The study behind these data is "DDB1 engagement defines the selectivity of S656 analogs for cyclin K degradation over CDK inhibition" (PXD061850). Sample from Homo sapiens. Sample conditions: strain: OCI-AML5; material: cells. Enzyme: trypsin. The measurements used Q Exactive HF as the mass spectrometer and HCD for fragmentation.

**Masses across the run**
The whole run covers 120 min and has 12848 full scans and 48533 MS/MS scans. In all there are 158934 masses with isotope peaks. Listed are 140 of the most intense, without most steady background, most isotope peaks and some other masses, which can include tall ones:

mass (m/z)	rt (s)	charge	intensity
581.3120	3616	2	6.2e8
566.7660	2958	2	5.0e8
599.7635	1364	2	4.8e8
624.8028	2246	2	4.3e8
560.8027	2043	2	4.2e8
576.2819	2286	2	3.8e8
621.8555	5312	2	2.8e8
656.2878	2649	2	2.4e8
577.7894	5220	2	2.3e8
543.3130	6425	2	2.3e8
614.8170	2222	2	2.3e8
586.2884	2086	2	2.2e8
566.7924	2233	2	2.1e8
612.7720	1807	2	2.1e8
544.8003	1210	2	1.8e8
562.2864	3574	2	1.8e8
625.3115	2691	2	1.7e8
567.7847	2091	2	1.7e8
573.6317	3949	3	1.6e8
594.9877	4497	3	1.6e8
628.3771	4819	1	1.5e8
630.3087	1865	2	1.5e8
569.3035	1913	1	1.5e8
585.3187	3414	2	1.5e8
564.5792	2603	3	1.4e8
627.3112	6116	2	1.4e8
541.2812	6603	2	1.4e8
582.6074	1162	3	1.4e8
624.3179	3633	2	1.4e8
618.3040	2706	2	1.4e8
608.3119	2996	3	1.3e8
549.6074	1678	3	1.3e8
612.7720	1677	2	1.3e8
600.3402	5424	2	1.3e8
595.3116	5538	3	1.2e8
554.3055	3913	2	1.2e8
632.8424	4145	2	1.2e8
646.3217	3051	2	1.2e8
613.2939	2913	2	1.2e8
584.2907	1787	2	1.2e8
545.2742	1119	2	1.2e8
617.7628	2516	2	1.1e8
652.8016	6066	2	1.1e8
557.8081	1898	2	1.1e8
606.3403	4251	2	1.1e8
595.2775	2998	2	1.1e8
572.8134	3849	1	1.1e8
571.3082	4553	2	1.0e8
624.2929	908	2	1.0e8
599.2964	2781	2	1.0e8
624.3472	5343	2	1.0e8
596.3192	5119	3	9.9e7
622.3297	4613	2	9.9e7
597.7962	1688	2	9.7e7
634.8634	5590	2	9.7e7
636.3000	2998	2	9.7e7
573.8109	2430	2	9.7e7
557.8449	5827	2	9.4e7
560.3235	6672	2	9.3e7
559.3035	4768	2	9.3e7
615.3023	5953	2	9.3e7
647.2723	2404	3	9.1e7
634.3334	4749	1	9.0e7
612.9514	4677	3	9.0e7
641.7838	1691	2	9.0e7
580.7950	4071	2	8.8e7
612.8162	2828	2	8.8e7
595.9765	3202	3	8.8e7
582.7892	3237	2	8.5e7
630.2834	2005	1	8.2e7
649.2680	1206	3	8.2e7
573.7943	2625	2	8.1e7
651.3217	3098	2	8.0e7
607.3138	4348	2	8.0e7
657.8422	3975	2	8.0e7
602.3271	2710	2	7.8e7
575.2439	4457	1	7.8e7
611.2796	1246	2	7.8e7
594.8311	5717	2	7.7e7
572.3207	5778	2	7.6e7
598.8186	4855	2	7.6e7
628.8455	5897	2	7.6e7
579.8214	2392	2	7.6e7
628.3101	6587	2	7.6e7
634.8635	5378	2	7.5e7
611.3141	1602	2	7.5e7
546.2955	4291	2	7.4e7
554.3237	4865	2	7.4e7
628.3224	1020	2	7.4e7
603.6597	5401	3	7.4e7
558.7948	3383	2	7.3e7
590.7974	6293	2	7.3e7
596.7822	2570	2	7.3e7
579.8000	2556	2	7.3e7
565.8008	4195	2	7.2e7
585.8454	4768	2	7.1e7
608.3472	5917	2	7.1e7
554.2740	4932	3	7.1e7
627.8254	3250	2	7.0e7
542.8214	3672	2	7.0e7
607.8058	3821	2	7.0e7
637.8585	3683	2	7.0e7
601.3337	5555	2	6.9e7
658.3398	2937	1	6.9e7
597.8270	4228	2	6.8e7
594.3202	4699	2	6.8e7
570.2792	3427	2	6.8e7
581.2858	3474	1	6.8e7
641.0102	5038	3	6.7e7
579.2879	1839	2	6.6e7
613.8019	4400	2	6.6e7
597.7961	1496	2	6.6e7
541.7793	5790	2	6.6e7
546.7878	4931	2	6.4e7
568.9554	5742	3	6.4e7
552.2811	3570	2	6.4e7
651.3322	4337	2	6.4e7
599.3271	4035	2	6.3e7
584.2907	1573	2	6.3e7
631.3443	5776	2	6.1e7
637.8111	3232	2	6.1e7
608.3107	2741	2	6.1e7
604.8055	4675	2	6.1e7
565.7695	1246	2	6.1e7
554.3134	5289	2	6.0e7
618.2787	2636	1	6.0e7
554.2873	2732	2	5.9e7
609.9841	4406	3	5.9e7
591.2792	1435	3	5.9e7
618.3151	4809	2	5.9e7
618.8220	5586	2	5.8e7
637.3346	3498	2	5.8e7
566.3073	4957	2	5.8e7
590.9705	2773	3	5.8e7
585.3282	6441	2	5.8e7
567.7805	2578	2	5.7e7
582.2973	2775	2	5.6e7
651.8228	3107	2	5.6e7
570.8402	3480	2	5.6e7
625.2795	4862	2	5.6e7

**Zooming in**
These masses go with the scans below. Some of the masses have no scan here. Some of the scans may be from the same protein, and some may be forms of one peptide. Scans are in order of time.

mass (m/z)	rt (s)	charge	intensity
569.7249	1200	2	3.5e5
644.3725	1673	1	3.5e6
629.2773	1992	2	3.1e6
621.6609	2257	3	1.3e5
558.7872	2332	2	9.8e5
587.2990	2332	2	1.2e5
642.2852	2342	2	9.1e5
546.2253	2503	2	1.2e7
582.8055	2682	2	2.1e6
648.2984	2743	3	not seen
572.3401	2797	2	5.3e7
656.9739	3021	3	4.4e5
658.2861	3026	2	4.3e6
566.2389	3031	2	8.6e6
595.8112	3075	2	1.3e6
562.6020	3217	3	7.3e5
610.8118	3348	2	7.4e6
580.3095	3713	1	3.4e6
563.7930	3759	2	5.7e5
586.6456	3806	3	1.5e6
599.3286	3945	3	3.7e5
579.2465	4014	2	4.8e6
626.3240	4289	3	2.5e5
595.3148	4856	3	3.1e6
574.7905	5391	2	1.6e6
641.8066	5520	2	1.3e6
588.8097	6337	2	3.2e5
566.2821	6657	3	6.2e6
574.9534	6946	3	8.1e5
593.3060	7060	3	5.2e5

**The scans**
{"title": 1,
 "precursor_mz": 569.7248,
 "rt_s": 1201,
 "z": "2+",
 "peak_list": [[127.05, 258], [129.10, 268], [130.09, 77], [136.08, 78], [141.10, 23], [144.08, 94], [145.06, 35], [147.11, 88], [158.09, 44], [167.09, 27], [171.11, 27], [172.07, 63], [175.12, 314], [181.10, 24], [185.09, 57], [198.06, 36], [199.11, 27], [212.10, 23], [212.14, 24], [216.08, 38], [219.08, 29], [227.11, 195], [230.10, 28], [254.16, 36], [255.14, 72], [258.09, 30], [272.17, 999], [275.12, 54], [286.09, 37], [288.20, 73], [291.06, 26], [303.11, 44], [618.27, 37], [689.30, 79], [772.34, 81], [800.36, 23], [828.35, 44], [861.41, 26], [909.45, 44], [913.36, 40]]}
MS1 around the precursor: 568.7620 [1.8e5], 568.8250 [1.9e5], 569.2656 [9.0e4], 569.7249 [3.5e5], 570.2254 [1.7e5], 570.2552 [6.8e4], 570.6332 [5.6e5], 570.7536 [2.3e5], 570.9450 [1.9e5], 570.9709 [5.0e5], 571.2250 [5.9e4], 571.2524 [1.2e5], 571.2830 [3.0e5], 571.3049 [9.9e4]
Top hit: [+57.0215]-NMM[+15.9949]AAC[+57.0215]DPR (good)
Source protein: Tubulin beta chain (TUBB, P07437) (or a close relative)
Marked peaks:
144.08 → a1
158.09 → y1-NH3
172.07 → b1
175.12 → y1
219.08 → int(M[+15.9949]A)
254.16 → y2-H2O
255.14 → y2-NH3
272.17 → y2
275.12 → a2
286.09 → b2-NH3
303.11 → b2
618.27 → y5
689.30 → y6
772.34 → y7-CH4SO

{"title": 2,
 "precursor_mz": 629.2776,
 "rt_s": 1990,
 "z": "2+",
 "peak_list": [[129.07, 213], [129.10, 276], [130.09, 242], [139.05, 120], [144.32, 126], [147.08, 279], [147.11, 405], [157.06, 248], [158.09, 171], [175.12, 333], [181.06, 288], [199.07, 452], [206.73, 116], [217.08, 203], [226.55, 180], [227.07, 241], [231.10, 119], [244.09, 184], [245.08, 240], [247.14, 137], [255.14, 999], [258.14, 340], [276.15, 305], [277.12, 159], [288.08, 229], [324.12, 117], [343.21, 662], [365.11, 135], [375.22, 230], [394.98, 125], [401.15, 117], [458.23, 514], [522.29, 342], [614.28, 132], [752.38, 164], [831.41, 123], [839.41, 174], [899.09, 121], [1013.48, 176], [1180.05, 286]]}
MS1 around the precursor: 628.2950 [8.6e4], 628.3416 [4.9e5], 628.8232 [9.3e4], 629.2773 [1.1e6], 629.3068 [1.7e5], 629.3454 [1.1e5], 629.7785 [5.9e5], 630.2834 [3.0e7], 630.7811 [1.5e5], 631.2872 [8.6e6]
Top hit: EDSSSTEFVEK (firm)
Source protein: Sorting nexin-2 (SNX2, O60749)
Marked peaks:
129.10 → y1-H2O
130.09 → y1-NH3
147.11 → y1
217.08 → a2
227.07 → b2-H2O
245.08 → b2
258.14 → y2-H2O
276.15 → y2
375.22 → y3
522.29 → y4
752.38 → y6
839.41 → y7
1013.48 → y9

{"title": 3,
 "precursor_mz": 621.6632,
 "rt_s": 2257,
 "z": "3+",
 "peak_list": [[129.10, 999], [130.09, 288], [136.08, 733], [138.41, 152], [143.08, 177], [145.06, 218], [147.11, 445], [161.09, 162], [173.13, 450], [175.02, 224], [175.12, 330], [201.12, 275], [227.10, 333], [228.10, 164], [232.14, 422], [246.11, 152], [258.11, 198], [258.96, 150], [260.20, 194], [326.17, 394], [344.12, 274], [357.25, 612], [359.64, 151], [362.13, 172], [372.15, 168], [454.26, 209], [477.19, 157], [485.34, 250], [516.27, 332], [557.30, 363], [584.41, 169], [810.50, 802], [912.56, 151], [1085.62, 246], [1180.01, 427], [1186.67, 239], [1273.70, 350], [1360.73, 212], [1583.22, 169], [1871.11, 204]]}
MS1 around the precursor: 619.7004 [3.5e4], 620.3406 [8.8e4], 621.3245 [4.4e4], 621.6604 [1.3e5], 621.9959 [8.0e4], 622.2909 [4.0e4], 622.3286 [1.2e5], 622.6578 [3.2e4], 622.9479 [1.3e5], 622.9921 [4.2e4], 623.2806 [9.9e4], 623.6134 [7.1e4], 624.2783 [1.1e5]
Top hit: ISGSSASSTSSTPEVKPLK (firm)
Source protein: Arf-GAP domain and FG repeat-containing protein 1 (AGFG1, P52594)
Marked peaks:
129.10 → y1-H2O
130.09 → y1-NH3
147.11 → y1
173.13 → a2
201.12 → b2
228.10 → int(SSA-H2O)
246.11 → int(SSA)
260.20 → y2
326.17 → int(PEV)
357.25 → y3
454.26 → int(PEVK)
485.34 → y4
584.41 → y5
810.50 → y7
1085.62 → y10
1186.67 → y11
1273.70 → y12
1360.73 → y13

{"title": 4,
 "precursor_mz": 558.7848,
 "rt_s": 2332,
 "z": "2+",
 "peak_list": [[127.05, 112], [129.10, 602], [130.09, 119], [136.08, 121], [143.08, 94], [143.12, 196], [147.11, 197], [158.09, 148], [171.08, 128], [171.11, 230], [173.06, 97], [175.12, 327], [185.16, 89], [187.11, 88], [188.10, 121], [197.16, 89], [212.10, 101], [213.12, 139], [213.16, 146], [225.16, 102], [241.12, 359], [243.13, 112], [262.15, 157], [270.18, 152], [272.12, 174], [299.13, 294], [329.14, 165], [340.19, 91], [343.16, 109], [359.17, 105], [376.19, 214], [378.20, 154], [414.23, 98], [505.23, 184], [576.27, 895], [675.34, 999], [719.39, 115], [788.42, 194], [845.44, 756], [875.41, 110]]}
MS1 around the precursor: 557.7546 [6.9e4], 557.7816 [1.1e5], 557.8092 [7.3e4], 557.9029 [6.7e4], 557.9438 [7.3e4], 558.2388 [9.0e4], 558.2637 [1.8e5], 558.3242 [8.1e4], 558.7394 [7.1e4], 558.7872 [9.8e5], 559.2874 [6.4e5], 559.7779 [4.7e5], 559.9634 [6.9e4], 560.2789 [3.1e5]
Top hit: GDVGLVAENSR (firm)
Source protein: DNA ligase 1 (LIG1, P18858)
Marked peaks:
143.12 → int(GL-CO)
158.09 → y1-NH3
171.11 → int(GL)
173.06 → b2
175.12 → y1
185.16 → int(LV-CO)
213.16 → int(LV)
262.15 → y2
270.18 → int(VGL)
272.12 → b3
329.14 → b4
359.17 → y3-NH3
376.19 → y3
505.23 → y4
576.27 → y5
675.34 → y6
788.42 → y7
845.44 → y8

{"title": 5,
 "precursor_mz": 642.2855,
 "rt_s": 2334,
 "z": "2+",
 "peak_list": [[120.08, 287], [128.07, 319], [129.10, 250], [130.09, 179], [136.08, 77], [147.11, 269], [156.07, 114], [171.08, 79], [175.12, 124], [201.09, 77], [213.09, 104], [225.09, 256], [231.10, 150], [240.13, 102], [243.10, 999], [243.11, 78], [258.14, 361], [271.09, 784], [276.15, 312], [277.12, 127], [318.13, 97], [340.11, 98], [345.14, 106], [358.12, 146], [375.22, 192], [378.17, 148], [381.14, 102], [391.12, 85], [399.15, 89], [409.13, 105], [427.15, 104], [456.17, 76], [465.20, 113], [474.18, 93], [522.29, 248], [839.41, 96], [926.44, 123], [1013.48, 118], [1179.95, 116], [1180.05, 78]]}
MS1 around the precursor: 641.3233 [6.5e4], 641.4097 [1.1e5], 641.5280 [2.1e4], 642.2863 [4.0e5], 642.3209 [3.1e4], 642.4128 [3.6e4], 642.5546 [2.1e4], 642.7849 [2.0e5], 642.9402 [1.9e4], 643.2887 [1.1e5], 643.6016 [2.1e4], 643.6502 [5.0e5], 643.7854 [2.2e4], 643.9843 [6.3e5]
Compared with scan 2, the neutral mass is about 26.02 Da heavier. The peaks in common include scan 2's y1, y2, y3, y4, y7 and y9. Shifted by that mass: scan 2's b2 to 271.09.
Top hit: [+26.0157]-EDSSSTEFVEK (good)
Source protein: Sorting nexin-2 (SNX2, O60749)
Marked peaks:
120.08 → Imm-F
128.07 → a1
129.10 → y1-H2O
130.09 → y1-NH3
147.11 → y1
156.07 → b1
213.09 → int(TE-H2O)
231.10 → int(TE)
243.10 → a2
258.14 → y2-H2O
271.09 → b2
276.15 → y2
277.12 → int(EF)
318.13 → int(STE)
340.11 → b3-H2O
358.12 → b3
375.22 → y3
378.17 → int(TEF)
427.15 → b4-H2O
465.20 → int(STEF)
522.29 → y4
839.41 → y7
926.44 → y8
1013.48 → y9

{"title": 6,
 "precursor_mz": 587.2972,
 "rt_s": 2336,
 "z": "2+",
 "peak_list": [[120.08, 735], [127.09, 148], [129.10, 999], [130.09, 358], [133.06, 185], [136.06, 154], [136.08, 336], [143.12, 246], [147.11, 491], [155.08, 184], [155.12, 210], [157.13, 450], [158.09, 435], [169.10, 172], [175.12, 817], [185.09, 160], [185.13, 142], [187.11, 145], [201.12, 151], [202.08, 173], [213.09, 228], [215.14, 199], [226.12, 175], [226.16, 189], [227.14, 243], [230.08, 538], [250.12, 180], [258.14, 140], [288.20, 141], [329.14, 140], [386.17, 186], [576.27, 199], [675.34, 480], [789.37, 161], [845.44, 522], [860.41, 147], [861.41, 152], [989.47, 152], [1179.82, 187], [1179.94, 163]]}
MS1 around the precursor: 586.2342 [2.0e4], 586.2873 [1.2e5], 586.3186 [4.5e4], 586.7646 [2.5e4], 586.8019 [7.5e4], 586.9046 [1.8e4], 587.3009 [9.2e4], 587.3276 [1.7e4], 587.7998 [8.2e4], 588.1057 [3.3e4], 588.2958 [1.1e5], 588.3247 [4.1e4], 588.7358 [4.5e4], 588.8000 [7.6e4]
Compared with scan 4, the neutral mass is about 57.02 Da heavier. Shared peaks include scan 4's y1, y5, y6 and y8. Moved by the same mass: that scan's b2 to 230.08, b3 to 329.14, b4 to 386.17.
Top hit: [+57.0215]-GDVGLVAENSR (fair)
Source protein: DNA ligase 1 (LIG1, P18858), if the peptide is right
Marked peaks:
158.09 → y1-NH3
175.12 → y1
202.08 → a2
230.08 → b2
329.14 → b3
386.17 → b4
576.27 → y5
675.34 → y6
845.44 → y8

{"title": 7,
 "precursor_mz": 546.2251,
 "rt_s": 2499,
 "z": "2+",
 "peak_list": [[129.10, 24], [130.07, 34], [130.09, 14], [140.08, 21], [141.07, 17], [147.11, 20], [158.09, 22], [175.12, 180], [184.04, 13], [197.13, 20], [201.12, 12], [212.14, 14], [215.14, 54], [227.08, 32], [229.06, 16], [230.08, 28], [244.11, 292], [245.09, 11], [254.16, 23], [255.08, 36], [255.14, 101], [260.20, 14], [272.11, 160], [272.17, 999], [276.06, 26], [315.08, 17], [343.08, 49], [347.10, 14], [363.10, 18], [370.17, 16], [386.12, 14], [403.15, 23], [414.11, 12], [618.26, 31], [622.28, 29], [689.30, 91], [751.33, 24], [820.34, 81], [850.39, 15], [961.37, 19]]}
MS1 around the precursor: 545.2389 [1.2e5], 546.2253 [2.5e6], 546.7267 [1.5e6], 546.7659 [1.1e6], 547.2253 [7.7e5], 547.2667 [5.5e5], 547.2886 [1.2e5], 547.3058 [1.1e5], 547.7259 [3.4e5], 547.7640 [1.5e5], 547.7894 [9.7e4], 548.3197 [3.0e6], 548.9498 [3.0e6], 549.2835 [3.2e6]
Compared with scan 1, this peptide measures about 47.00 Da lighter. Shared peaks include that scan's y1, y2, y5 and y6.
Top hit: [+26.0157]-NMMAAC[+57.0215]DPR (good)
Source protein: Tubulin beta chain (TUBB, P07437) (or a close relative)
Marked peaks:
141.07 → b1
158.09 → y1-NH3
175.12 → y1
244.11 → a2
254.16 → y2-H2O
255.08 → b2-NH3
255.14 → y2-NH3
272.11 → b2
272.17 → y2
276.06 → int(C[+57.0215]D)
347.10 → int(AC[+57.0215]D)
370.17 → y3-NH3
386.12 → b3-NH3
403.15 → b3
618.26 → y5
689.30 → y6
820.34 → y7

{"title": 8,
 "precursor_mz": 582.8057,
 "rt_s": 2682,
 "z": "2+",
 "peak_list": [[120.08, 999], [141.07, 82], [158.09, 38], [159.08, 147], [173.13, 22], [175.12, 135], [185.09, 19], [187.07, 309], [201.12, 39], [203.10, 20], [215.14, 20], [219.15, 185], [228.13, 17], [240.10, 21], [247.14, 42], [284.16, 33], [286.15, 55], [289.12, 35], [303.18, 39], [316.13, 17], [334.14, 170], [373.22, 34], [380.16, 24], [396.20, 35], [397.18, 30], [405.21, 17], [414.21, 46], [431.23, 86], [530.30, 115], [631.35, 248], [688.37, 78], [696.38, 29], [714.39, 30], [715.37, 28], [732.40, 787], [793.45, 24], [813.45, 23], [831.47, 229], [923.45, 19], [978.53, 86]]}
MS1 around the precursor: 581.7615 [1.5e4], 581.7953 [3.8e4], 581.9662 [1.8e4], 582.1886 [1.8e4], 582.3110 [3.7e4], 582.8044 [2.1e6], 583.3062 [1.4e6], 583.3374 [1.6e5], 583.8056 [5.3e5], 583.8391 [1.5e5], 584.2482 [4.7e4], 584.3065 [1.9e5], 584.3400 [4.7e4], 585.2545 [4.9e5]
Top hit: GEFVTTVQQR (firm)
Source protein: Malate dehydrogenase, cytoplasmic (MDH1, P40925)
Marked peaks:
120.08 → Imm-F
158.09 → y1-NH3
159.08 → a2
173.13 → int(VT-CO)
175.12 → y1
185.09 → int(TT-H2O)
187.07 → b2
201.12 → int(VT)
203.10 → int(TT)
219.15 → int(FV-CO)
228.13 → int(VQ)
247.14 → int(FV)
286.15 → y2-NH3
303.18 → y2
316.13 → b3-H2O
334.14 → b3
414.21 → y3-NH3
431.23 → y3
530.30 → y4
631.35 → y5
714.39 → y6-H2O
715.37 → y6-NH3
732.40 → y6
813.45 → y7-H2O
831.47 → y7
978.53 → y8

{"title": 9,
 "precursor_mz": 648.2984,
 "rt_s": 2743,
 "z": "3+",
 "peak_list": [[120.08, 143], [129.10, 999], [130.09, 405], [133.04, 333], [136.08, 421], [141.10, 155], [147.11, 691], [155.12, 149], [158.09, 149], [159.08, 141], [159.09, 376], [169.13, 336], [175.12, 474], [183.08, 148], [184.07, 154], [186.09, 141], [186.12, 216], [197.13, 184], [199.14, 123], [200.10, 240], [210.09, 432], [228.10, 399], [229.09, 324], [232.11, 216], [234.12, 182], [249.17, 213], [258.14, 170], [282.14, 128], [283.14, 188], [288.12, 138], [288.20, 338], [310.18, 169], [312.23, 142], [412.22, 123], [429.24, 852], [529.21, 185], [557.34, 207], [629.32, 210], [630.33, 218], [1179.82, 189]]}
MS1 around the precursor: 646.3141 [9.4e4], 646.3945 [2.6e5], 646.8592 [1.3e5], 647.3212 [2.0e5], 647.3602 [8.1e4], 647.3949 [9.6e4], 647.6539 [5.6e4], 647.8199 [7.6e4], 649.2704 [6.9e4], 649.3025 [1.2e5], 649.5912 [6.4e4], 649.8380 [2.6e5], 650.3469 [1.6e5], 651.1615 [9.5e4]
Top hit: NNYHPVEDAC[+57.0215]WKPGQK (good)
Source protein: DNA ligase 1 (LIG1, P18858)
Marked peaks:
129.10 → y1-H2O
130.09 → y1-NH3
133.04 → Imm-C(cam)
136.08 → Imm-Y
147.11 → y1
159.09 → Imm-W
229.09 → b2
258.14 → y2-NH3
283.14 → int(PGQ)
412.22 → y4-NH3
429.24 → y4
529.21 → b4
557.34 → y5

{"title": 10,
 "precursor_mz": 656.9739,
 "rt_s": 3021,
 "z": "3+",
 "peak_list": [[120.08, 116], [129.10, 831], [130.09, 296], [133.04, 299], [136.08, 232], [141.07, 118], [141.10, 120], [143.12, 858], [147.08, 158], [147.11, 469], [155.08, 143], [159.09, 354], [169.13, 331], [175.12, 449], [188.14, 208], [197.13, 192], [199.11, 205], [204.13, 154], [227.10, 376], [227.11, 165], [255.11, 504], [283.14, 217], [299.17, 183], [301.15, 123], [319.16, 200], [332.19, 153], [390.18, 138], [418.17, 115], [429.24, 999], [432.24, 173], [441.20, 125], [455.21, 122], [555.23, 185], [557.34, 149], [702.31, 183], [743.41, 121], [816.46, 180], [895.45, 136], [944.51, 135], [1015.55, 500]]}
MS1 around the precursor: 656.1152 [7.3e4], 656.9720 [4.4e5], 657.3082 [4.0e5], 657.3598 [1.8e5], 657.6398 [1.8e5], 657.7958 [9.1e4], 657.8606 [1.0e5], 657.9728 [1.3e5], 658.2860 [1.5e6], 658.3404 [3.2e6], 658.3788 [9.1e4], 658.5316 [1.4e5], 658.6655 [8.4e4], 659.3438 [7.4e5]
Compared with scan 9, this peptide measures about 26.03 Da heavier. The peaks in common include that scan's y1, y4 and y5. Moved by the same mass: that scan's b4 to 555.23.
Top hit: [+26.0157]-NNYHPVEDAC[+57.0215]WKPGQK (good)
Source protein: DNA ligase 1 (LIG1, P18858)
Marked peaks:
129.10 → y1-H2O
130.09 → y1-NH3
133.04 → Imm-C(cam)
136.08 → Imm-Y
141.07 → b1
147.11 → y1
159.09 → Imm-W
227.11 → a2
255.11 → b2
283.14 → int(PGQ)
332.19 → y3
390.18 → a3
418.17 → b3
429.24 → y4
441.20 → int(PVED)
555.23 → b4
557.34 → y5
743.41 → y6

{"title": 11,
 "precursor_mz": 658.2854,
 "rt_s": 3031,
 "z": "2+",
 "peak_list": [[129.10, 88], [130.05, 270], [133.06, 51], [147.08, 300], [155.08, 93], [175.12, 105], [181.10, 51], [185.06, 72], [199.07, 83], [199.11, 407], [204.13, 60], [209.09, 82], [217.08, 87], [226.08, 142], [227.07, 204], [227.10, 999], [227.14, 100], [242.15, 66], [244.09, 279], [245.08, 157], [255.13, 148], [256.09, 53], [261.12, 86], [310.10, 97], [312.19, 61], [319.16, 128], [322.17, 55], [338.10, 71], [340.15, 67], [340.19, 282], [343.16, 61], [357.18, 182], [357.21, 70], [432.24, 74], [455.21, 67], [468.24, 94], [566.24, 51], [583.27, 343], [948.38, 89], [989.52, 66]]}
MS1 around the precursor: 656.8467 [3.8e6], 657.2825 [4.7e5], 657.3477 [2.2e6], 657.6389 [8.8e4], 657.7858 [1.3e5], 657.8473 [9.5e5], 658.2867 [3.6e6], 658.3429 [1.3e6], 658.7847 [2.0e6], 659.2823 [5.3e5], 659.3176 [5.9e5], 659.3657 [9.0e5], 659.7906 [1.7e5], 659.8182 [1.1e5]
Top hit: [+26.0157]-EALQDVEDENQ (good)
Source protein: 14-3-3 protein epsilon (YWHAE, P62258)
Marked peaks:
130.05 → y1-NH3
147.08 → y1
199.11 → a2
209.09 → b2-H2O
217.08 → int(ED-CO)
227.07 → int(ED-H2O)
227.10 → b2
242.15 → int(LQ)
244.09 → y2-NH3
245.08 → int(ED)
261.12 → y2
312.19 → a3
322.17 → b3-H2O
340.19 → b3
343.16 → int(QDV)
357.18 → int(LQD)
468.24 → b4
566.24 → b5-NH3
583.27 → b5

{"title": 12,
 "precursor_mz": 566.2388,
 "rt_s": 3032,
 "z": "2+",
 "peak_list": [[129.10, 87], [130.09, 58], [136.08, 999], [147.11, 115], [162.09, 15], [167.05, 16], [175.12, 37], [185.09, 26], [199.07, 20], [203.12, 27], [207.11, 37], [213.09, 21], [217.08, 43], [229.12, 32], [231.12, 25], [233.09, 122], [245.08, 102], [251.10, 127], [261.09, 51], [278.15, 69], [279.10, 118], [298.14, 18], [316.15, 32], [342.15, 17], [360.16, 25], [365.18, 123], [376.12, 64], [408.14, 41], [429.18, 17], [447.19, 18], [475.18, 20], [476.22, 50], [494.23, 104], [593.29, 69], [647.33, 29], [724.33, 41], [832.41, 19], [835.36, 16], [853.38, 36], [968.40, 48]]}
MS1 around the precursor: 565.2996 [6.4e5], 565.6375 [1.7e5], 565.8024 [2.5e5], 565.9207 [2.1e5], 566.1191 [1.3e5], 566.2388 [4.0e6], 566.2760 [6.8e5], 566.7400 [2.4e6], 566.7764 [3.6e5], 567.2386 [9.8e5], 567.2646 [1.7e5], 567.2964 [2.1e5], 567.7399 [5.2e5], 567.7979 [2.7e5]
Top hit: YDEMVESMK (firm)
Source protein: 14-3-3 protein epsilon (YWHAE, P62258)
Marked peaks:
129.10 → y1-H2O
130.09 → y1-NH3
136.08 → Imm-Y
147.11 → y1
199.07 → int(ES-H2O)
203.12 → int(MV-CO)
217.08 → int(ES)
229.12 → int(VE)
231.12 → int(MV)
245.08 → int(DE)
251.10 → a2
261.09 → int(EM)
278.15 → y2
279.10 → b2
298.14 → int(VES-H2O)
316.15 → int(VES)
342.15 → int(EMV-H2O)
360.16 → int(EMV)
365.18 → y3
376.12 → int(DEM)
408.14 → b3
447.19 → int(MVES)
475.18 → int(DEMV)
476.22 → y4-H2O
494.23 → y4
593.29 → y5
724.33 → y6
835.36 → y7-H2O
853.38 → y7
968.40 → y8

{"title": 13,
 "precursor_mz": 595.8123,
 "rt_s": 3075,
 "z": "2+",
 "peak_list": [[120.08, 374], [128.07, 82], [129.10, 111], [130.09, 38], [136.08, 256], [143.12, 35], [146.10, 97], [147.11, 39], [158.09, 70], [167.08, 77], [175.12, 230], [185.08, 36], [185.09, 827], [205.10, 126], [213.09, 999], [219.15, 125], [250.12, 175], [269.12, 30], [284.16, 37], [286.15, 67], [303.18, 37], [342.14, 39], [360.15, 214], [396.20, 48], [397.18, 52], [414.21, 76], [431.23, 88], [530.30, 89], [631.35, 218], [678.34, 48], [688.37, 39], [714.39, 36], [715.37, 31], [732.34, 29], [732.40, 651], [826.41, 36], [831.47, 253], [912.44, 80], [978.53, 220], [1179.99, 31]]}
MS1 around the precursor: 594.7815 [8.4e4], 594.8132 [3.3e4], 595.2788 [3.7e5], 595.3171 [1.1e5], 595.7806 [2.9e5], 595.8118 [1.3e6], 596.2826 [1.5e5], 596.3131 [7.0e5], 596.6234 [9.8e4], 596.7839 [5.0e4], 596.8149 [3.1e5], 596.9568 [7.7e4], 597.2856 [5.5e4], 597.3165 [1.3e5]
Relative to scan 8, the neutral mass is about 26.01 Da heavier. Shared peaks include that scan's y1, y2, y3, y4, y5, y6, y7 and y8. Shifted by that mass: that scan's b2 to 213.09, b3 to 360.15.
Top hit: [+26.0157]-GEFVTTVQQR (fair)
Source protein: Malate dehydrogenase, cytoplasmic (MDH1, P40925), if the peptide is right
Marked peaks:
120.08 → Imm-F
158.09 → y1-NH3
175.12 → y1
185.09 → a2
213.09 → b2
286.15 → y2-NH3
303.18 → y2
342.14 → b3-H2O
360.15 → b3
414.21 → y3-NH3
431.23 → y3
530.30 → y4
631.35 → y5
714.39 → y6-H2O
715.37 → y6-NH3
732.40 → y6
831.47 → y7
978.53 → y8

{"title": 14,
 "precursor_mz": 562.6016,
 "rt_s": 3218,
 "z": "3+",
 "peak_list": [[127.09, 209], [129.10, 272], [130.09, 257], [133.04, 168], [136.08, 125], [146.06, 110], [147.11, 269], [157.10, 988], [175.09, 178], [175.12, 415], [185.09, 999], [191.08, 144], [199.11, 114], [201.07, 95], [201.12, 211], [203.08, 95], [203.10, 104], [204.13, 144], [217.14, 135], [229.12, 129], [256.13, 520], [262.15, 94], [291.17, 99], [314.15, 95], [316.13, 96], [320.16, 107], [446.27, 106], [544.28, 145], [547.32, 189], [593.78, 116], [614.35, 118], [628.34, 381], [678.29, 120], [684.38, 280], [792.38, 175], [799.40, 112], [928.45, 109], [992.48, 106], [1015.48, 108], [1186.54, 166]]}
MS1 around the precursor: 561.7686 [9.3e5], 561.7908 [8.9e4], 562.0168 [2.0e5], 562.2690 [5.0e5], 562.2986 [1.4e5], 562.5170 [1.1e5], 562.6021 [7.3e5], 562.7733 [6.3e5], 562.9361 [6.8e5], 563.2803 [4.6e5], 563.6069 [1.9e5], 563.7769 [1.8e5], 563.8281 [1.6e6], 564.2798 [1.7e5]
Top hit: [+26.0157]-SAAMLGNSEDHTALSR (good)
Source protein: Sorting nexin-2 (SNX2, O60749)
Marked peaks:
157.10 → a2
175.09 → int(AM-CO)
175.12 → y1
185.09 → b2
201.12 → int(LS)
203.08 → int(AM)
256.13 → b3
262.15 → y2
446.27 → y4
547.32 → y5
593.78 → y11^2
684.38 → y6
799.40 → y7
928.45 → y8
1015.48 → y9
1186.54 → y11

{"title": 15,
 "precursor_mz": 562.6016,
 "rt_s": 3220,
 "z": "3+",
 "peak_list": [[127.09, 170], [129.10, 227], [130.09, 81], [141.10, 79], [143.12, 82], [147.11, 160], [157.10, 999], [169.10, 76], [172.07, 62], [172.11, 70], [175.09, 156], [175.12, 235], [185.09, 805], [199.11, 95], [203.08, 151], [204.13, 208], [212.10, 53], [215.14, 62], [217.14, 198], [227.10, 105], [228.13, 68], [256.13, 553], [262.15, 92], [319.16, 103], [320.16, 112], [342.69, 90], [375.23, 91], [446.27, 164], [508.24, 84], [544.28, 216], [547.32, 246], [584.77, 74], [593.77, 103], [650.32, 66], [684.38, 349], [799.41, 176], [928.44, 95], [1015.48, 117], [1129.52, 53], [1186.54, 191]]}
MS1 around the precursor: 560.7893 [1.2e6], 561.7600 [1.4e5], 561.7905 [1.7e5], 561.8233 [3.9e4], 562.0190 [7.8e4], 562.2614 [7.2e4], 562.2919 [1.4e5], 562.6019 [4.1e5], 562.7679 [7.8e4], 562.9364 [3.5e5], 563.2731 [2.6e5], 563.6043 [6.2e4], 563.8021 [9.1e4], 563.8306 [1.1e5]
The same precursor as scan 14 and at about the same time. Recurring here: scan 14's y4, y5, y6, y7, y8, y9, y11 and y11^2.
Top hit: [+26.0157]-SAAMLGNSEDHTALSR (good)
Source protein: Sorting nexin-2 (SNX2, O60749)
Marked peaks:
157.10 → a2
172.07 → int(GN)
175.09 → int(AM-CO)
175.12 → y1
185.09 → b2
203.08 → int(AM)
228.13 → a3
256.13 → b3
262.15 → y2
342.69 → y6^2
375.23 → y3
446.27 → y4
508.24 → y9^2
547.32 → y5
584.77 → y11-H2O^2
593.77 → y11^2
650.32 → y12^2
684.38 → y6
799.41 → y7
928.44 → y8
1015.48 → y9
1129.52 → y10
1186.54 → y11

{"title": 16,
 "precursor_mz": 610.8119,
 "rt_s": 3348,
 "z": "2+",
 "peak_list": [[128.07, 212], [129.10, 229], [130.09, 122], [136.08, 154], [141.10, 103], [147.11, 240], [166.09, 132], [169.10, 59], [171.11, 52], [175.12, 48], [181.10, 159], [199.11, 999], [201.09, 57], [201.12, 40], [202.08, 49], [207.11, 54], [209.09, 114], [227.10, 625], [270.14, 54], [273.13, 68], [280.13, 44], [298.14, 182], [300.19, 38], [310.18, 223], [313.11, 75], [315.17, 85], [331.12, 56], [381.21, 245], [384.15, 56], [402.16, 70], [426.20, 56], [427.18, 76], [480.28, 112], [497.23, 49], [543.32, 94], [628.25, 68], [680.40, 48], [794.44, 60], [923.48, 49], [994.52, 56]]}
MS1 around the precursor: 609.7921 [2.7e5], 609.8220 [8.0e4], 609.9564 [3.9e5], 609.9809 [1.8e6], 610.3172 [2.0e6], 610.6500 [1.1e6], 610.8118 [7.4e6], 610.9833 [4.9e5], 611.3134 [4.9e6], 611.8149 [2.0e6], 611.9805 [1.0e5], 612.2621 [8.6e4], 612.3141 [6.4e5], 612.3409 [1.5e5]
Top hit: [+26.0157]-EAAENSLVAYK (good)
Source protein: 14-3-3 protein epsilon (YWHAE, P62258)
Marked peaks:
128.07 → a1
129.10 → y1-H2O
130.09 → y1-NH3
136.08 → Imm-Y
147.11 → y1
171.11 → int(VA)
199.11 → a2
201.09 → int(AE)
201.12 → int(SL)
202.08 → int(NS)
209.09 → b2-H2O
227.10 → b2
270.14 → a3
280.13 → b3-H2O
298.14 → b3
300.19 → int(SLV)
310.18 → y2
313.11 → int(ENS-H2O)
315.17 → int(NSL)
331.12 → int(ENS)
381.21 → y3
402.16 → int(AENS)
427.18 → b4
480.28 → y4
628.25 → b6
680.40 → y6
794.44 → y7
923.48 → y8
994.52 → y9

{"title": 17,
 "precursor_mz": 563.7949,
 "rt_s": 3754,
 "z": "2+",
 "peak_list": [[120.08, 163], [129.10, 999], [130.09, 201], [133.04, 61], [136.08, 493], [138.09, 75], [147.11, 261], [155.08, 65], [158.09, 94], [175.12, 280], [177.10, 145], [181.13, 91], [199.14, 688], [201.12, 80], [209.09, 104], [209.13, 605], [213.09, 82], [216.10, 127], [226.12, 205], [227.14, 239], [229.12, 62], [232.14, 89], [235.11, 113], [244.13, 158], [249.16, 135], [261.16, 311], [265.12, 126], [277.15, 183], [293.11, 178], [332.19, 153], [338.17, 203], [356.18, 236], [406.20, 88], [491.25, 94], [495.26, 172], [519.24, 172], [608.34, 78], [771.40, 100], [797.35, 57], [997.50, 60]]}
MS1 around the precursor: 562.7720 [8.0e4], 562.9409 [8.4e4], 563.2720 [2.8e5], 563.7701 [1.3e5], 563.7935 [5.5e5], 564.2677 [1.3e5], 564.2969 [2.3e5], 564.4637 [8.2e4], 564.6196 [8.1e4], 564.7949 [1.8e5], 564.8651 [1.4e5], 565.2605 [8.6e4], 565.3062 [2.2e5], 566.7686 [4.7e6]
Top hit: [+26.0157]-VTEYLYANK (good)
Source protein: NAD-dependent malic enzyme, mitochondrial (ME2, P23368)
Marked peaks:
129.10 → y1-H2O
130.09 → y1-NH3
136.08 → Imm-Y
147.11 → y1
199.14 → a2
209.13 → b2-H2O
227.14 → b2
235.11 → int(YA)
244.13 → y2-NH3
249.16 → int(YL-CO)
261.16 → y2
265.12 → int(EY-CO)
277.15 → int(YL)
293.11 → int(EY)
332.19 → y3
338.17 → b3-H2O
356.18 → b3
406.20 → int(EYL)
491.25 → a4
495.26 → y4
519.24 → b4
608.34 → y5
771.40 → y6

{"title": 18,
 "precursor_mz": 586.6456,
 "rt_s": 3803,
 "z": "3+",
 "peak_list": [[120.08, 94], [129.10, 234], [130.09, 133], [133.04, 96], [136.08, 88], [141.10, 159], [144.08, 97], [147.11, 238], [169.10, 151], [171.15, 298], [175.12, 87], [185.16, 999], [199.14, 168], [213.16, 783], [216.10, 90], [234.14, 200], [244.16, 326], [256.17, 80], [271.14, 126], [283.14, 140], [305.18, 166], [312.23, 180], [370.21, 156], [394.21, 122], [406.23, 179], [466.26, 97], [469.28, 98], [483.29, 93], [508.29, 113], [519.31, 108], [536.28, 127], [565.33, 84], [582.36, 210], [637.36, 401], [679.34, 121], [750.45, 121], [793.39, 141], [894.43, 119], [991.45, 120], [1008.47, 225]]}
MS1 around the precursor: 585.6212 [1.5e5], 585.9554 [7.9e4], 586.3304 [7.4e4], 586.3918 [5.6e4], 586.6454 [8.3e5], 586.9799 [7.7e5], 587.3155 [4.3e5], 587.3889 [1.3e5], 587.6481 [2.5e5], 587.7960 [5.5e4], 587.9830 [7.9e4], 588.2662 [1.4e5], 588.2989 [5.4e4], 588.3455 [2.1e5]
Top hit: VIVVGNPANTNC[+57.0215]LTASK (firm)
Source protein: Malate dehydrogenase, cytoplasmic (MDH1, P40925)
Marked peaks:
129.10 → y1-H2O
130.09 → y1-NH3
133.04 → Imm-C(cam)
141.10 → int(PA-CO)
147.11 → y1
169.10 → int(PA)
171.15 → int(VV-CO)
185.16 → a2
199.14 → int(VV)
213.16 → b2
216.10 → int(NT)
234.14 → y2
256.17 → int(VVG)
271.14 → int(VGN)
283.14 → int(NPA)
305.18 → y3
312.23 → b3
370.21 → int(VVGN)
406.23 → y4
519.31 → y5
565.33 → b6-NH3
582.36 → b6
679.34 → y6
750.45 → b8
793.39 → y7
894.43 → y8
991.45 → y9-NH3
1008.47 → y9

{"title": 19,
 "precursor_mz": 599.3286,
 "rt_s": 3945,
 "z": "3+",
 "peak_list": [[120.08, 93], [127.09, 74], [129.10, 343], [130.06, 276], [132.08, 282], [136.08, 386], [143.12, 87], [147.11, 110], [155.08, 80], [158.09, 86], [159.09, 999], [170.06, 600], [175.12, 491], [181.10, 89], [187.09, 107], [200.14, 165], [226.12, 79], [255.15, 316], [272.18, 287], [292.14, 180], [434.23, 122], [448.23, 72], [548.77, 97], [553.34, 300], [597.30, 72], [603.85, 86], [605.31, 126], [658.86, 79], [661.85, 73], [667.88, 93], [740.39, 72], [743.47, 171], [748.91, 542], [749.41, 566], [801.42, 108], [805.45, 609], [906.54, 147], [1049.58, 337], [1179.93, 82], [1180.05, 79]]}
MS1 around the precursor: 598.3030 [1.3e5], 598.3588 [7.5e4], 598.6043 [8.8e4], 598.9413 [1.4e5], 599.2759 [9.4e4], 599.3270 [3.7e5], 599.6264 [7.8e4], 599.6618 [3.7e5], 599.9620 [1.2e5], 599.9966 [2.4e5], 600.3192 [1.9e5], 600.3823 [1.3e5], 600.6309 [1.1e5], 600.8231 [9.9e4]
Top hit: WLYQRPQASHQLLR (good)
Source protein: Uroporphyrinogen decarboxylase (UROD, P06132)
Marked peaks:
136.08 → Imm-Y
158.09 → y1-NH3
159.09 → Imm-W
175.12 → y1
226.12 → int(PQ)
272.18 → a2
448.23 → int(YQR)
658.86 → y11-NH3^2
740.39 → y12-NH3^2
748.91 → y12^2
749.41 → y12^2 iso1
805.45 → y13^2
1049.58 → y9

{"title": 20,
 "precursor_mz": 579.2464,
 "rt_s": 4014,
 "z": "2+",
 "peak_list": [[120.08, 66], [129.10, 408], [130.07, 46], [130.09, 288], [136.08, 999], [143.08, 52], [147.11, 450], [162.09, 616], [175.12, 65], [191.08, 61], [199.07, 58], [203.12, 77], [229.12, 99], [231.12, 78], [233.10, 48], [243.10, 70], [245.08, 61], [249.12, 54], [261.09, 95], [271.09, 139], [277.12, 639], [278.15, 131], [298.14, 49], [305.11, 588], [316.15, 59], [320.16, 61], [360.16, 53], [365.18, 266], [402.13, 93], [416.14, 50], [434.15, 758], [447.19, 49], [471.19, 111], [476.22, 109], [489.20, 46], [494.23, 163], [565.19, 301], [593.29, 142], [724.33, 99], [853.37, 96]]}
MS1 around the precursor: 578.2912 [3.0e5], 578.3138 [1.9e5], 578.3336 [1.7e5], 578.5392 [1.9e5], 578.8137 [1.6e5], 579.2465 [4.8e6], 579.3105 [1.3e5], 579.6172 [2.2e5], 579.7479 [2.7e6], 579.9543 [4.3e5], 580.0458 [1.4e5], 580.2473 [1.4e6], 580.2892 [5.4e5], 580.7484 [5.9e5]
Against scan 12, this peptide measures about 26.02 Da heavier. The peaks in common include scan 12's y1, y2, y3, y4, y5, y6 and y7. Shifted by that mass: that scan's b2 to 305.11, b3 to 434.15.
Top hit: [+26.0157]-YDEMVESMK (good)
Source protein: 14-3-3 protein epsilon (YWHAE, P62258)
Marked peaks:
129.10 → y1-H2O
130.09 → y1-NH3
136.08 → Imm-Y
147.11 → y1
162.09 → a1
203.12 → int(MV-CO)
229.12 → int(VE)
231.12 → int(MV)
233.10 → int(EM-CO)
245.08 → int(DE)
261.09 → int(EM)
277.12 → a2
278.15 → y2
298.14 → int(VES-H2O)
305.11 → b2
316.15 → int(VES)
360.16 → int(EMV)
365.18 → y3
416.14 → b3-H2O
434.15 → b3
447.19 → int(MVES)
476.22 → y4-H2O
489.20 → int(EMVE)
494.23 → y4
565.19 → b4
593.29 → y5
724.33 → y6
853.37 → y7

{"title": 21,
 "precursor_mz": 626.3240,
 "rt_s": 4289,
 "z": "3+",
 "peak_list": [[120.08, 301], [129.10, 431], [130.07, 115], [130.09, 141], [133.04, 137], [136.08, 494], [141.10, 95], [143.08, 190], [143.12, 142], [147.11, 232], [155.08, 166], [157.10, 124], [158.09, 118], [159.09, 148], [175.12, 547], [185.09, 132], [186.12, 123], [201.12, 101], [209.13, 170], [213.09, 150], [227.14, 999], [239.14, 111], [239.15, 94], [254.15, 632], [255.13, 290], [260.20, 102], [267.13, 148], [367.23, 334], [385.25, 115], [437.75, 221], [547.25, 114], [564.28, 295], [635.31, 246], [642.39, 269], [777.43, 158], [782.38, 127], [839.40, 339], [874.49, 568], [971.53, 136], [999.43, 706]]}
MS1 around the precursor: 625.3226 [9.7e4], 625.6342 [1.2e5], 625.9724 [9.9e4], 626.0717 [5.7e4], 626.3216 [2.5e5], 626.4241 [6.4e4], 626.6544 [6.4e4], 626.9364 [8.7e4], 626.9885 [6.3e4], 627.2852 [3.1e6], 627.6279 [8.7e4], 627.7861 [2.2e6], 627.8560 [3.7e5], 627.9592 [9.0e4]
Top hit: AASDIAMTELPPTH[+57.0215]PIR (tentative)
Source protein: 14-3-3 protein epsilon (YWHAE, P62258), if the peptide is right
Marked peaks:
143.08 → b2
158.09 → y1-NH3
175.12 → y1
385.25 → y3
437.75 → y7^2
777.43 → y6
874.49 → y7

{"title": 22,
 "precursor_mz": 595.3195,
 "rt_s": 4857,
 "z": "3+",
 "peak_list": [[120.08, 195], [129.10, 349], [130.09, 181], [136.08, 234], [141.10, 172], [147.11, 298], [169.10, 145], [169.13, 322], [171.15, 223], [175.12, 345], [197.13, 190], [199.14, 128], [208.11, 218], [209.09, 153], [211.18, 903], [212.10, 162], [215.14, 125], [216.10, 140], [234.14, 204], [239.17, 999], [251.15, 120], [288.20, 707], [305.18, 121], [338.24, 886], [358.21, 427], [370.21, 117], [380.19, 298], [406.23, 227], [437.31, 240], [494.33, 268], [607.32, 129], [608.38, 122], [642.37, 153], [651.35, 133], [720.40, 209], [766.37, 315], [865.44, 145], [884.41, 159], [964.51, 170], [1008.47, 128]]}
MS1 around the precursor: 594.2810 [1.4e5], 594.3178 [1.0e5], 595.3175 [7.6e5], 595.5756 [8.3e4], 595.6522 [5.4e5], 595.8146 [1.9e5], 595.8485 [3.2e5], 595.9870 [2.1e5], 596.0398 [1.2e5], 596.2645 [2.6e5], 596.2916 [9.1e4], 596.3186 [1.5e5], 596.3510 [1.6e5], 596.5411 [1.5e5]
Compared with scan 18, the neutral mass is about 26.02 Da heavier. The peaks in common include scan 18's y1, y2, y3, y4 and y9. Moved by the same mass: that scan's b2 to 239.17, b3 to 338.24, b6 to 608.38.
Top hit: [+26.0157]-VIVVGNPANTNC[+57.0215]LTASK (good)
Source protein: Malate dehydrogenase, cytoplasmic (MDH1, P40925)
Marked peaks:
129.10 → y1-H2O
130.09 → y1-NH3
141.10 → int(PA-CO)
147.11 → y1
169.10 → int(PA)
171.15 → int(VV-CO)
197.13 → int(LT-H2O)
199.14 → int(VV)
211.18 → a2
212.10 → int(NP)
215.14 → int(LT)
216.10 → int(NT)
234.14 → y2
239.17 → b2
305.18 → y3
338.24 → b3
370.21 → int(VVGN)
406.23 → y4
437.31 → b4
494.33 → b5
608.38 → b6
1008.47 → y9

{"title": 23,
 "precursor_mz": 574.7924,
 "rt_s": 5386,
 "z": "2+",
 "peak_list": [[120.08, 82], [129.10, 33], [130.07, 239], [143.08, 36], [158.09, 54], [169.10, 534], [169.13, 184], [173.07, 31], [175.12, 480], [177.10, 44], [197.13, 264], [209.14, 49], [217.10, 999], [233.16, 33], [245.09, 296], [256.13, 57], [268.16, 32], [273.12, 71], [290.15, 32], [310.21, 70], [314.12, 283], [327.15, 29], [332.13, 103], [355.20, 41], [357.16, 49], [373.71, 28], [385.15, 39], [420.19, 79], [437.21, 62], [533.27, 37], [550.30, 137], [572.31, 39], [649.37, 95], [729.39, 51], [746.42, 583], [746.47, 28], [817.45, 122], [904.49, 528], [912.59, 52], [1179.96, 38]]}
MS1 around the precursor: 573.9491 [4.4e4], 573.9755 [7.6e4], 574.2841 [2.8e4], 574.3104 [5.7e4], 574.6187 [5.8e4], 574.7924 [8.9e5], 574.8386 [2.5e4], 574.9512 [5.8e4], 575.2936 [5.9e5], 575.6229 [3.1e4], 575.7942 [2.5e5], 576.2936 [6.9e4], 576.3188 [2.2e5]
Top hit: [+26.0157]-SMSAPVIFDR (good)
Source protein: Sorting nexin-2 (SNX2, O60749)
Marked peaks:
120.08 → Imm-F
158.09 → y1-NH3
169.10 → int(AP)
169.13 → int(PV-CO)
175.12 → y1
197.13 → int(PV)
217.10 → a2
245.09 → b2
256.13 → int(SAP)
268.16 → int(APV)
273.12 → y2-NH3
290.15 → y2
310.21 → int(PVI)
314.12 → b3-H2O
332.13 → b3
355.20 → int(SAPV)
373.71 → y6^2
385.15 → b4-H2O
420.19 → y3-NH3
437.21 → y3
533.27 → y4-NH3
550.30 → y4
572.31 → int(PVIFD)
649.37 → y5
729.39 → y6-NH3
746.42 → y6
817.45 → y7
904.49 → y8

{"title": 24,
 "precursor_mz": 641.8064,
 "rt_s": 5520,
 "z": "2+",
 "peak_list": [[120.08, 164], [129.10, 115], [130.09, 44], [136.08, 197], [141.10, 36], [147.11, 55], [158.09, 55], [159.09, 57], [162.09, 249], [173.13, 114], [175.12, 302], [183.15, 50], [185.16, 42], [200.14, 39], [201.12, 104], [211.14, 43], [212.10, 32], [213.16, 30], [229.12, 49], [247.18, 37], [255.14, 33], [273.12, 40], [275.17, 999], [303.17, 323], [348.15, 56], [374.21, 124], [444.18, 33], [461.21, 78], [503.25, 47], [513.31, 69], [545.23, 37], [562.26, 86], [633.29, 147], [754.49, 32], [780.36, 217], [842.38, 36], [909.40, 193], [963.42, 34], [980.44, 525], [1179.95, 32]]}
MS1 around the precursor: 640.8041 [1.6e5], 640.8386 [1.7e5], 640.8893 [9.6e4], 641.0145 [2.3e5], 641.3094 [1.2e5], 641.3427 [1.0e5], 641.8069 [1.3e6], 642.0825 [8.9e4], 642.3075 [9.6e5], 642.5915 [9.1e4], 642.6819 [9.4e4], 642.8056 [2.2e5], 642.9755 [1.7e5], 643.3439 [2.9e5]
Top hit: [+26.0157]-YLAEFATGNDR (good)
Source protein: 14-3-3 protein epsilon (YWHAE, P62258)
Marked peaks:
120.08 → Imm-F
136.08 → Imm-Y
158.09 → y1-NH3
162.09 → a1
175.12 → y1
273.12 → y2-NH3
275.17 → a2
303.17 → b2
348.15 → int(AEF)
374.21 → b3
444.18 → y4-NH3
461.21 → y4
503.25 → b4
545.23 → y5-NH3
562.26 → y5
633.29 → y6
780.36 → y7
909.40 → y8
963.42 → y9-NH3
980.44 → y9

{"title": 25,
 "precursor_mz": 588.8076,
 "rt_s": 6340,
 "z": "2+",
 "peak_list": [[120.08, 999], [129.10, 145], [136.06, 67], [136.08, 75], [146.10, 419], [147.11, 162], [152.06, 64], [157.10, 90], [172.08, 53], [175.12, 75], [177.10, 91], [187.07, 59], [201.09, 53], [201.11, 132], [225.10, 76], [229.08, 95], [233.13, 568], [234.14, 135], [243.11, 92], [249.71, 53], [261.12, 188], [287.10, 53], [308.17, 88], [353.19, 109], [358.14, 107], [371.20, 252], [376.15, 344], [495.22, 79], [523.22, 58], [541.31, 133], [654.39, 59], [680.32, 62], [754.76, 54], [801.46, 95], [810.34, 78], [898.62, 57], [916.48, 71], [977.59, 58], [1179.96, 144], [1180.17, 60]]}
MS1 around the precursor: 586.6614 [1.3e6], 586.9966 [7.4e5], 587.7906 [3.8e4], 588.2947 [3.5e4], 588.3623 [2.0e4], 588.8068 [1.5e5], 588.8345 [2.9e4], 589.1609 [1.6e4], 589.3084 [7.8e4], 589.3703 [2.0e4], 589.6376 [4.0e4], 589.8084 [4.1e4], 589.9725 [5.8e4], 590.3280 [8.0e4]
Top hit: [+26.0157]-FSDFLGLHSK (good)
Source protein: Sorting nexin-2 (SNX2, O60749)
Marked peaks:
120.08 → Imm-F
129.10 → y1-H2O
146.10 → a1
147.11 → y1
225.10 → int(HS)
233.13 → a2
234.14 → y2
243.11 → b2-H2O
261.12 → b2
308.17 → int(GLH)
353.19 → y3-H2O
358.14 → b3-H2O
371.20 → y3
376.15 → b3
495.22 → a4
523.22 → b4
541.31 → y5
654.39 → y6
801.46 → y7
916.48 → y8

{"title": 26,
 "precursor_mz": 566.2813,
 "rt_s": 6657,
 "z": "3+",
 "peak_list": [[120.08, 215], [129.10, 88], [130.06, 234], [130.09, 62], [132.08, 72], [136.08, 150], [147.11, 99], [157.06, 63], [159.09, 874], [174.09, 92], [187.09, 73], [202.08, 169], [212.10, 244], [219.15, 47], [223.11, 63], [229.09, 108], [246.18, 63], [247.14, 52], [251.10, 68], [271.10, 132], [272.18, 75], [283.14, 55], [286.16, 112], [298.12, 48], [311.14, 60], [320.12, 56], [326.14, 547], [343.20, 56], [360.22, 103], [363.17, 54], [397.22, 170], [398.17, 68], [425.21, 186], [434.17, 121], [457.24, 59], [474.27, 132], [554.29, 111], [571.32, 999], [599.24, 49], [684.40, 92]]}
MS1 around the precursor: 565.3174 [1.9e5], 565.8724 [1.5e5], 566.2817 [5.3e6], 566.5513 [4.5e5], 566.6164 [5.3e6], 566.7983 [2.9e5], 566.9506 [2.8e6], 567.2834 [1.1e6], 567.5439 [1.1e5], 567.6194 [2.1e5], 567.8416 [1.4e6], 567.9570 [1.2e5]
Top hit: NSSYFVEWIPNNVK (firm)
Source protein: Tubulin beta chain (TUBB, P07437) (or a close relative)
Marked peaks:
120.08 → Imm-F
129.10 → y1-H2O
130.09 → y1-NH3
136.08 → Imm-Y
147.11 → y1
159.09 → Imm-W
174.09 → a2
202.08 → b2
212.10 → int(PN)
219.15 → int(FV-CO)
223.11 → int(SY-CO)
229.09 → int(NN)
246.18 → y2
247.14 → int(FV)
251.10 → int(SY)
271.10 → b3-H2O
283.14 → int(YF-CO)
286.16 → y5^2
311.14 → int(YF)
326.14 → int(PNN)
343.20 → y3-NH3
360.22 → y3
398.17 → int(SYF)
425.21 → int(PNNV)
434.17 → b4-H2O
457.24 → y4-NH3
474.27 → y4
554.29 → y5-NH3
571.32 → y5
599.24 → b5
684.40 → y6

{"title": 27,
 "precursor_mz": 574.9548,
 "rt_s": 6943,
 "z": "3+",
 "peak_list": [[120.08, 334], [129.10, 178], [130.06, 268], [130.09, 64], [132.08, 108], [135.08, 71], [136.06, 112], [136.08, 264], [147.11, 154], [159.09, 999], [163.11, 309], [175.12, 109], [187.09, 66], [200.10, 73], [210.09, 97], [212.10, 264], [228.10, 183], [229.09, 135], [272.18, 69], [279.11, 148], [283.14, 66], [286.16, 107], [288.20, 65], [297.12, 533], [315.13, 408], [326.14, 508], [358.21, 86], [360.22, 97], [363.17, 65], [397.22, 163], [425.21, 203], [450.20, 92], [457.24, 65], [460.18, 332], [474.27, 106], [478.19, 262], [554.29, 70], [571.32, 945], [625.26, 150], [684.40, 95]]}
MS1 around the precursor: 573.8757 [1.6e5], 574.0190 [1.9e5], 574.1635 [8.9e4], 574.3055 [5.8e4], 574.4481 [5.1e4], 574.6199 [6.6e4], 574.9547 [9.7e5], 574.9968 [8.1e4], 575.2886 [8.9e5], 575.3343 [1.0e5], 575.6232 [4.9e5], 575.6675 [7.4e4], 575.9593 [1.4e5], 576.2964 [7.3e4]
Relative to scan 26, the neutral mass is about 26.02 Da heavier. Shared peaks include that scan's y1, y3, y4, y5, y5^2 and y6. Shifted by that mass: scan 26's b2 to 228.10, b5 to 625.26.
Top hit: [+26.0157]-NSSYFVEWIPNNVK (good)
Source protein: Tubulin beta chain (TUBB, P07437) (or a close relative)
Marked peaks:
120.08 → Imm-F
129.10 → y1-H2O
130.09 → y1-NH3
136.08 → Imm-Y
147.11 → y1
159.09 → Imm-W
200.10 → a2
210.09 → b2-H2O
212.10 → int(PN)
228.10 → b2
229.09 → int(NN)
286.16 → y5^2
297.12 → b3-H2O
315.13 → b3
326.14 → int(PNN)
360.22 → y3
425.21 → int(PNNV)
450.20 → a4
457.24 → y4-NH3
460.18 → b4-H2O
474.27 → y4
478.19 → b4
554.29 → y5-NH3
571.32 → y5
625.26 → b5
684.40 → y6

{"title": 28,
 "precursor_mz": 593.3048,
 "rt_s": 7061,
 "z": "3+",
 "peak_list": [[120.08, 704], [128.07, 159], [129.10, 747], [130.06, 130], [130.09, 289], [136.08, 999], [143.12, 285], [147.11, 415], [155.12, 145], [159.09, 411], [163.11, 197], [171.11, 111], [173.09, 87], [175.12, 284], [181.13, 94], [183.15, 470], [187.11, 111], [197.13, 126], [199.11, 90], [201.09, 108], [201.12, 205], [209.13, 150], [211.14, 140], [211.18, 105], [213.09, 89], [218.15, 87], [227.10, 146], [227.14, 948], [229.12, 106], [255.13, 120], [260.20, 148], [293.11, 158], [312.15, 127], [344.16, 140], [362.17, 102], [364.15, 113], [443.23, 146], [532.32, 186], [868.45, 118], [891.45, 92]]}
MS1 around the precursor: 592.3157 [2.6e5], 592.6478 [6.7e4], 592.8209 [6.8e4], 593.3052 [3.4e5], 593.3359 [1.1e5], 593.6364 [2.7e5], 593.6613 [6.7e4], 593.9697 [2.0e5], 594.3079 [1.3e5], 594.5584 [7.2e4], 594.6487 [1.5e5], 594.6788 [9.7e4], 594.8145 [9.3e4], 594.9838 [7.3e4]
Top hit: [+26.0157]-EVGVYEALKDDSWLK (tentative)
Source protein: Malate dehydrogenase, cytoplasmic (MDH1, P40925), if the peptide is right
Marked peaks:
128.07 → a1
129.10 → y1-H2O
130.09 → y1-NH3
136.08 → Imm-Y
147.11 → y1
159.09 → Imm-W
227.14 → a2
255.13 → b2
260.20 → y2
312.15 → b3
364.15 → int(YEA)
891.45 → y7

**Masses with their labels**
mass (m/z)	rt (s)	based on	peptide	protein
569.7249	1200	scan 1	[+57.0215]-NMM[+15.9949]AAC[+57.0215]DPR	TUBB (or a close relative)
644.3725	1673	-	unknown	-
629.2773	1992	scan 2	EDSSSTEFVEK	SNX2
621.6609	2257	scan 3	ISGSSASSTSSTPEVKPLK	AGFG1
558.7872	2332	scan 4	GDVGLVAENSR	LIG1
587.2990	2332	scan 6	[+57.0215]-GDVGLVAENSR (uncertain)	LIG1, if the peptide is right
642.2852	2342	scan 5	[+26.0157]-EDSSSTEFVEK	SNX2
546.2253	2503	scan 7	[+26.0157]-NMMAAC[+57.0215]DPR	TUBB (or a close relative)
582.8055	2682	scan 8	GEFVTTVQQR	MDH1
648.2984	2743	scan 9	NNYHPVEDAC[+57.0215]WKPGQK	LIG1
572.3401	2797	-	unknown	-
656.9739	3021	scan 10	[+26.0157]-NNYHPVEDAC[+57.0215]WKPGQK	LIG1
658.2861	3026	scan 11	[+26.0157]-EALQDVEDENQ	YWHAE
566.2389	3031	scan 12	YDEMVESMK	YWHAE
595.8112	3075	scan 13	[+26.0157]-GEFVTTVQQR (uncertain)	MDH1, if the peptide is right
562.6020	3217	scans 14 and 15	[+26.0157]-SAAMLGNSEDHTALSR	SNX2
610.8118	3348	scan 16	[+26.0157]-EAAENSLVAYK	YWHAE
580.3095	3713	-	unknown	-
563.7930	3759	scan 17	[+26.0157]-VTEYLYANK	ME2
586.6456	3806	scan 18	VIVVGNPANTNC[+57.0215]LTASK	MDH1
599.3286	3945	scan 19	WLYQRPQASHQLLR	UROD
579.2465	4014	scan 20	[+26.0157]-YDEMVESMK	YWHAE
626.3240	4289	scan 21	AASDIAMTELPPTH[+57.0215]PIR (only a guess)	YWHAE, if the peptide is right
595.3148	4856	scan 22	[+26.0157]-VIVVGNPANTNC[+57.0215]LTASK	MDH1
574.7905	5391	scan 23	[+26.0157]-SMSAPVIFDR	SNX2
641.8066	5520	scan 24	[+26.0157]-YLAEFATGNDR	YWHAE
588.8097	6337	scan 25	[+26.0157]-FSDFLGLHSK	SNX2
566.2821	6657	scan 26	NSSYFVEWIPNNVK	TUBB (or a close relative)
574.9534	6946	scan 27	[+26.0157]-NSSYFVEWIPNNVK	TUBB (or a close relative)
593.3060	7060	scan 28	[+26.0157]-EVGVYEALKDDSWLK (only a guess)	MDH1, if the peptide is right

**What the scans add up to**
- Scans 1, 7, 26 and 27: 2 peptides of Tubulin beta chain (TUBB, P07437). These scans cover residues 298-306 and 337-350 of its 444 residues. Each could also come from a close relative.
- Scans 2, 5, 14, 15, 23 and 25: 4 peptides of Sorting nexin-2 (SNX2, O60749). These scans cover residues 117-126, 184-193, 224-234 and 347-362 of its 519 residues.
- Scans 4, 9 and 10: 2 peptides of DNA ligase 1 (LIG1, P18858). These scans cover residues 271-286 and 377-387 of its 919 residues. Scan 6 may belong here too.
- Scans 8, 18 and 22: 2 peptides of Malate dehydrogenase, cytoplasmic (MDH1, P40925). These scans cover residues 126-142 and 221-230 of its 334 residues. Scans 13 and 28 may belong here too.
- Scans 11, 12, 16, 20 and 24: 4 peptides of 14-3-3 protein epsilon (YWHAE, P62258). These scans cover residues 20-28, 131-141, 143-153 and 245-255 of its 255 residues. Scan 21 may belong here too.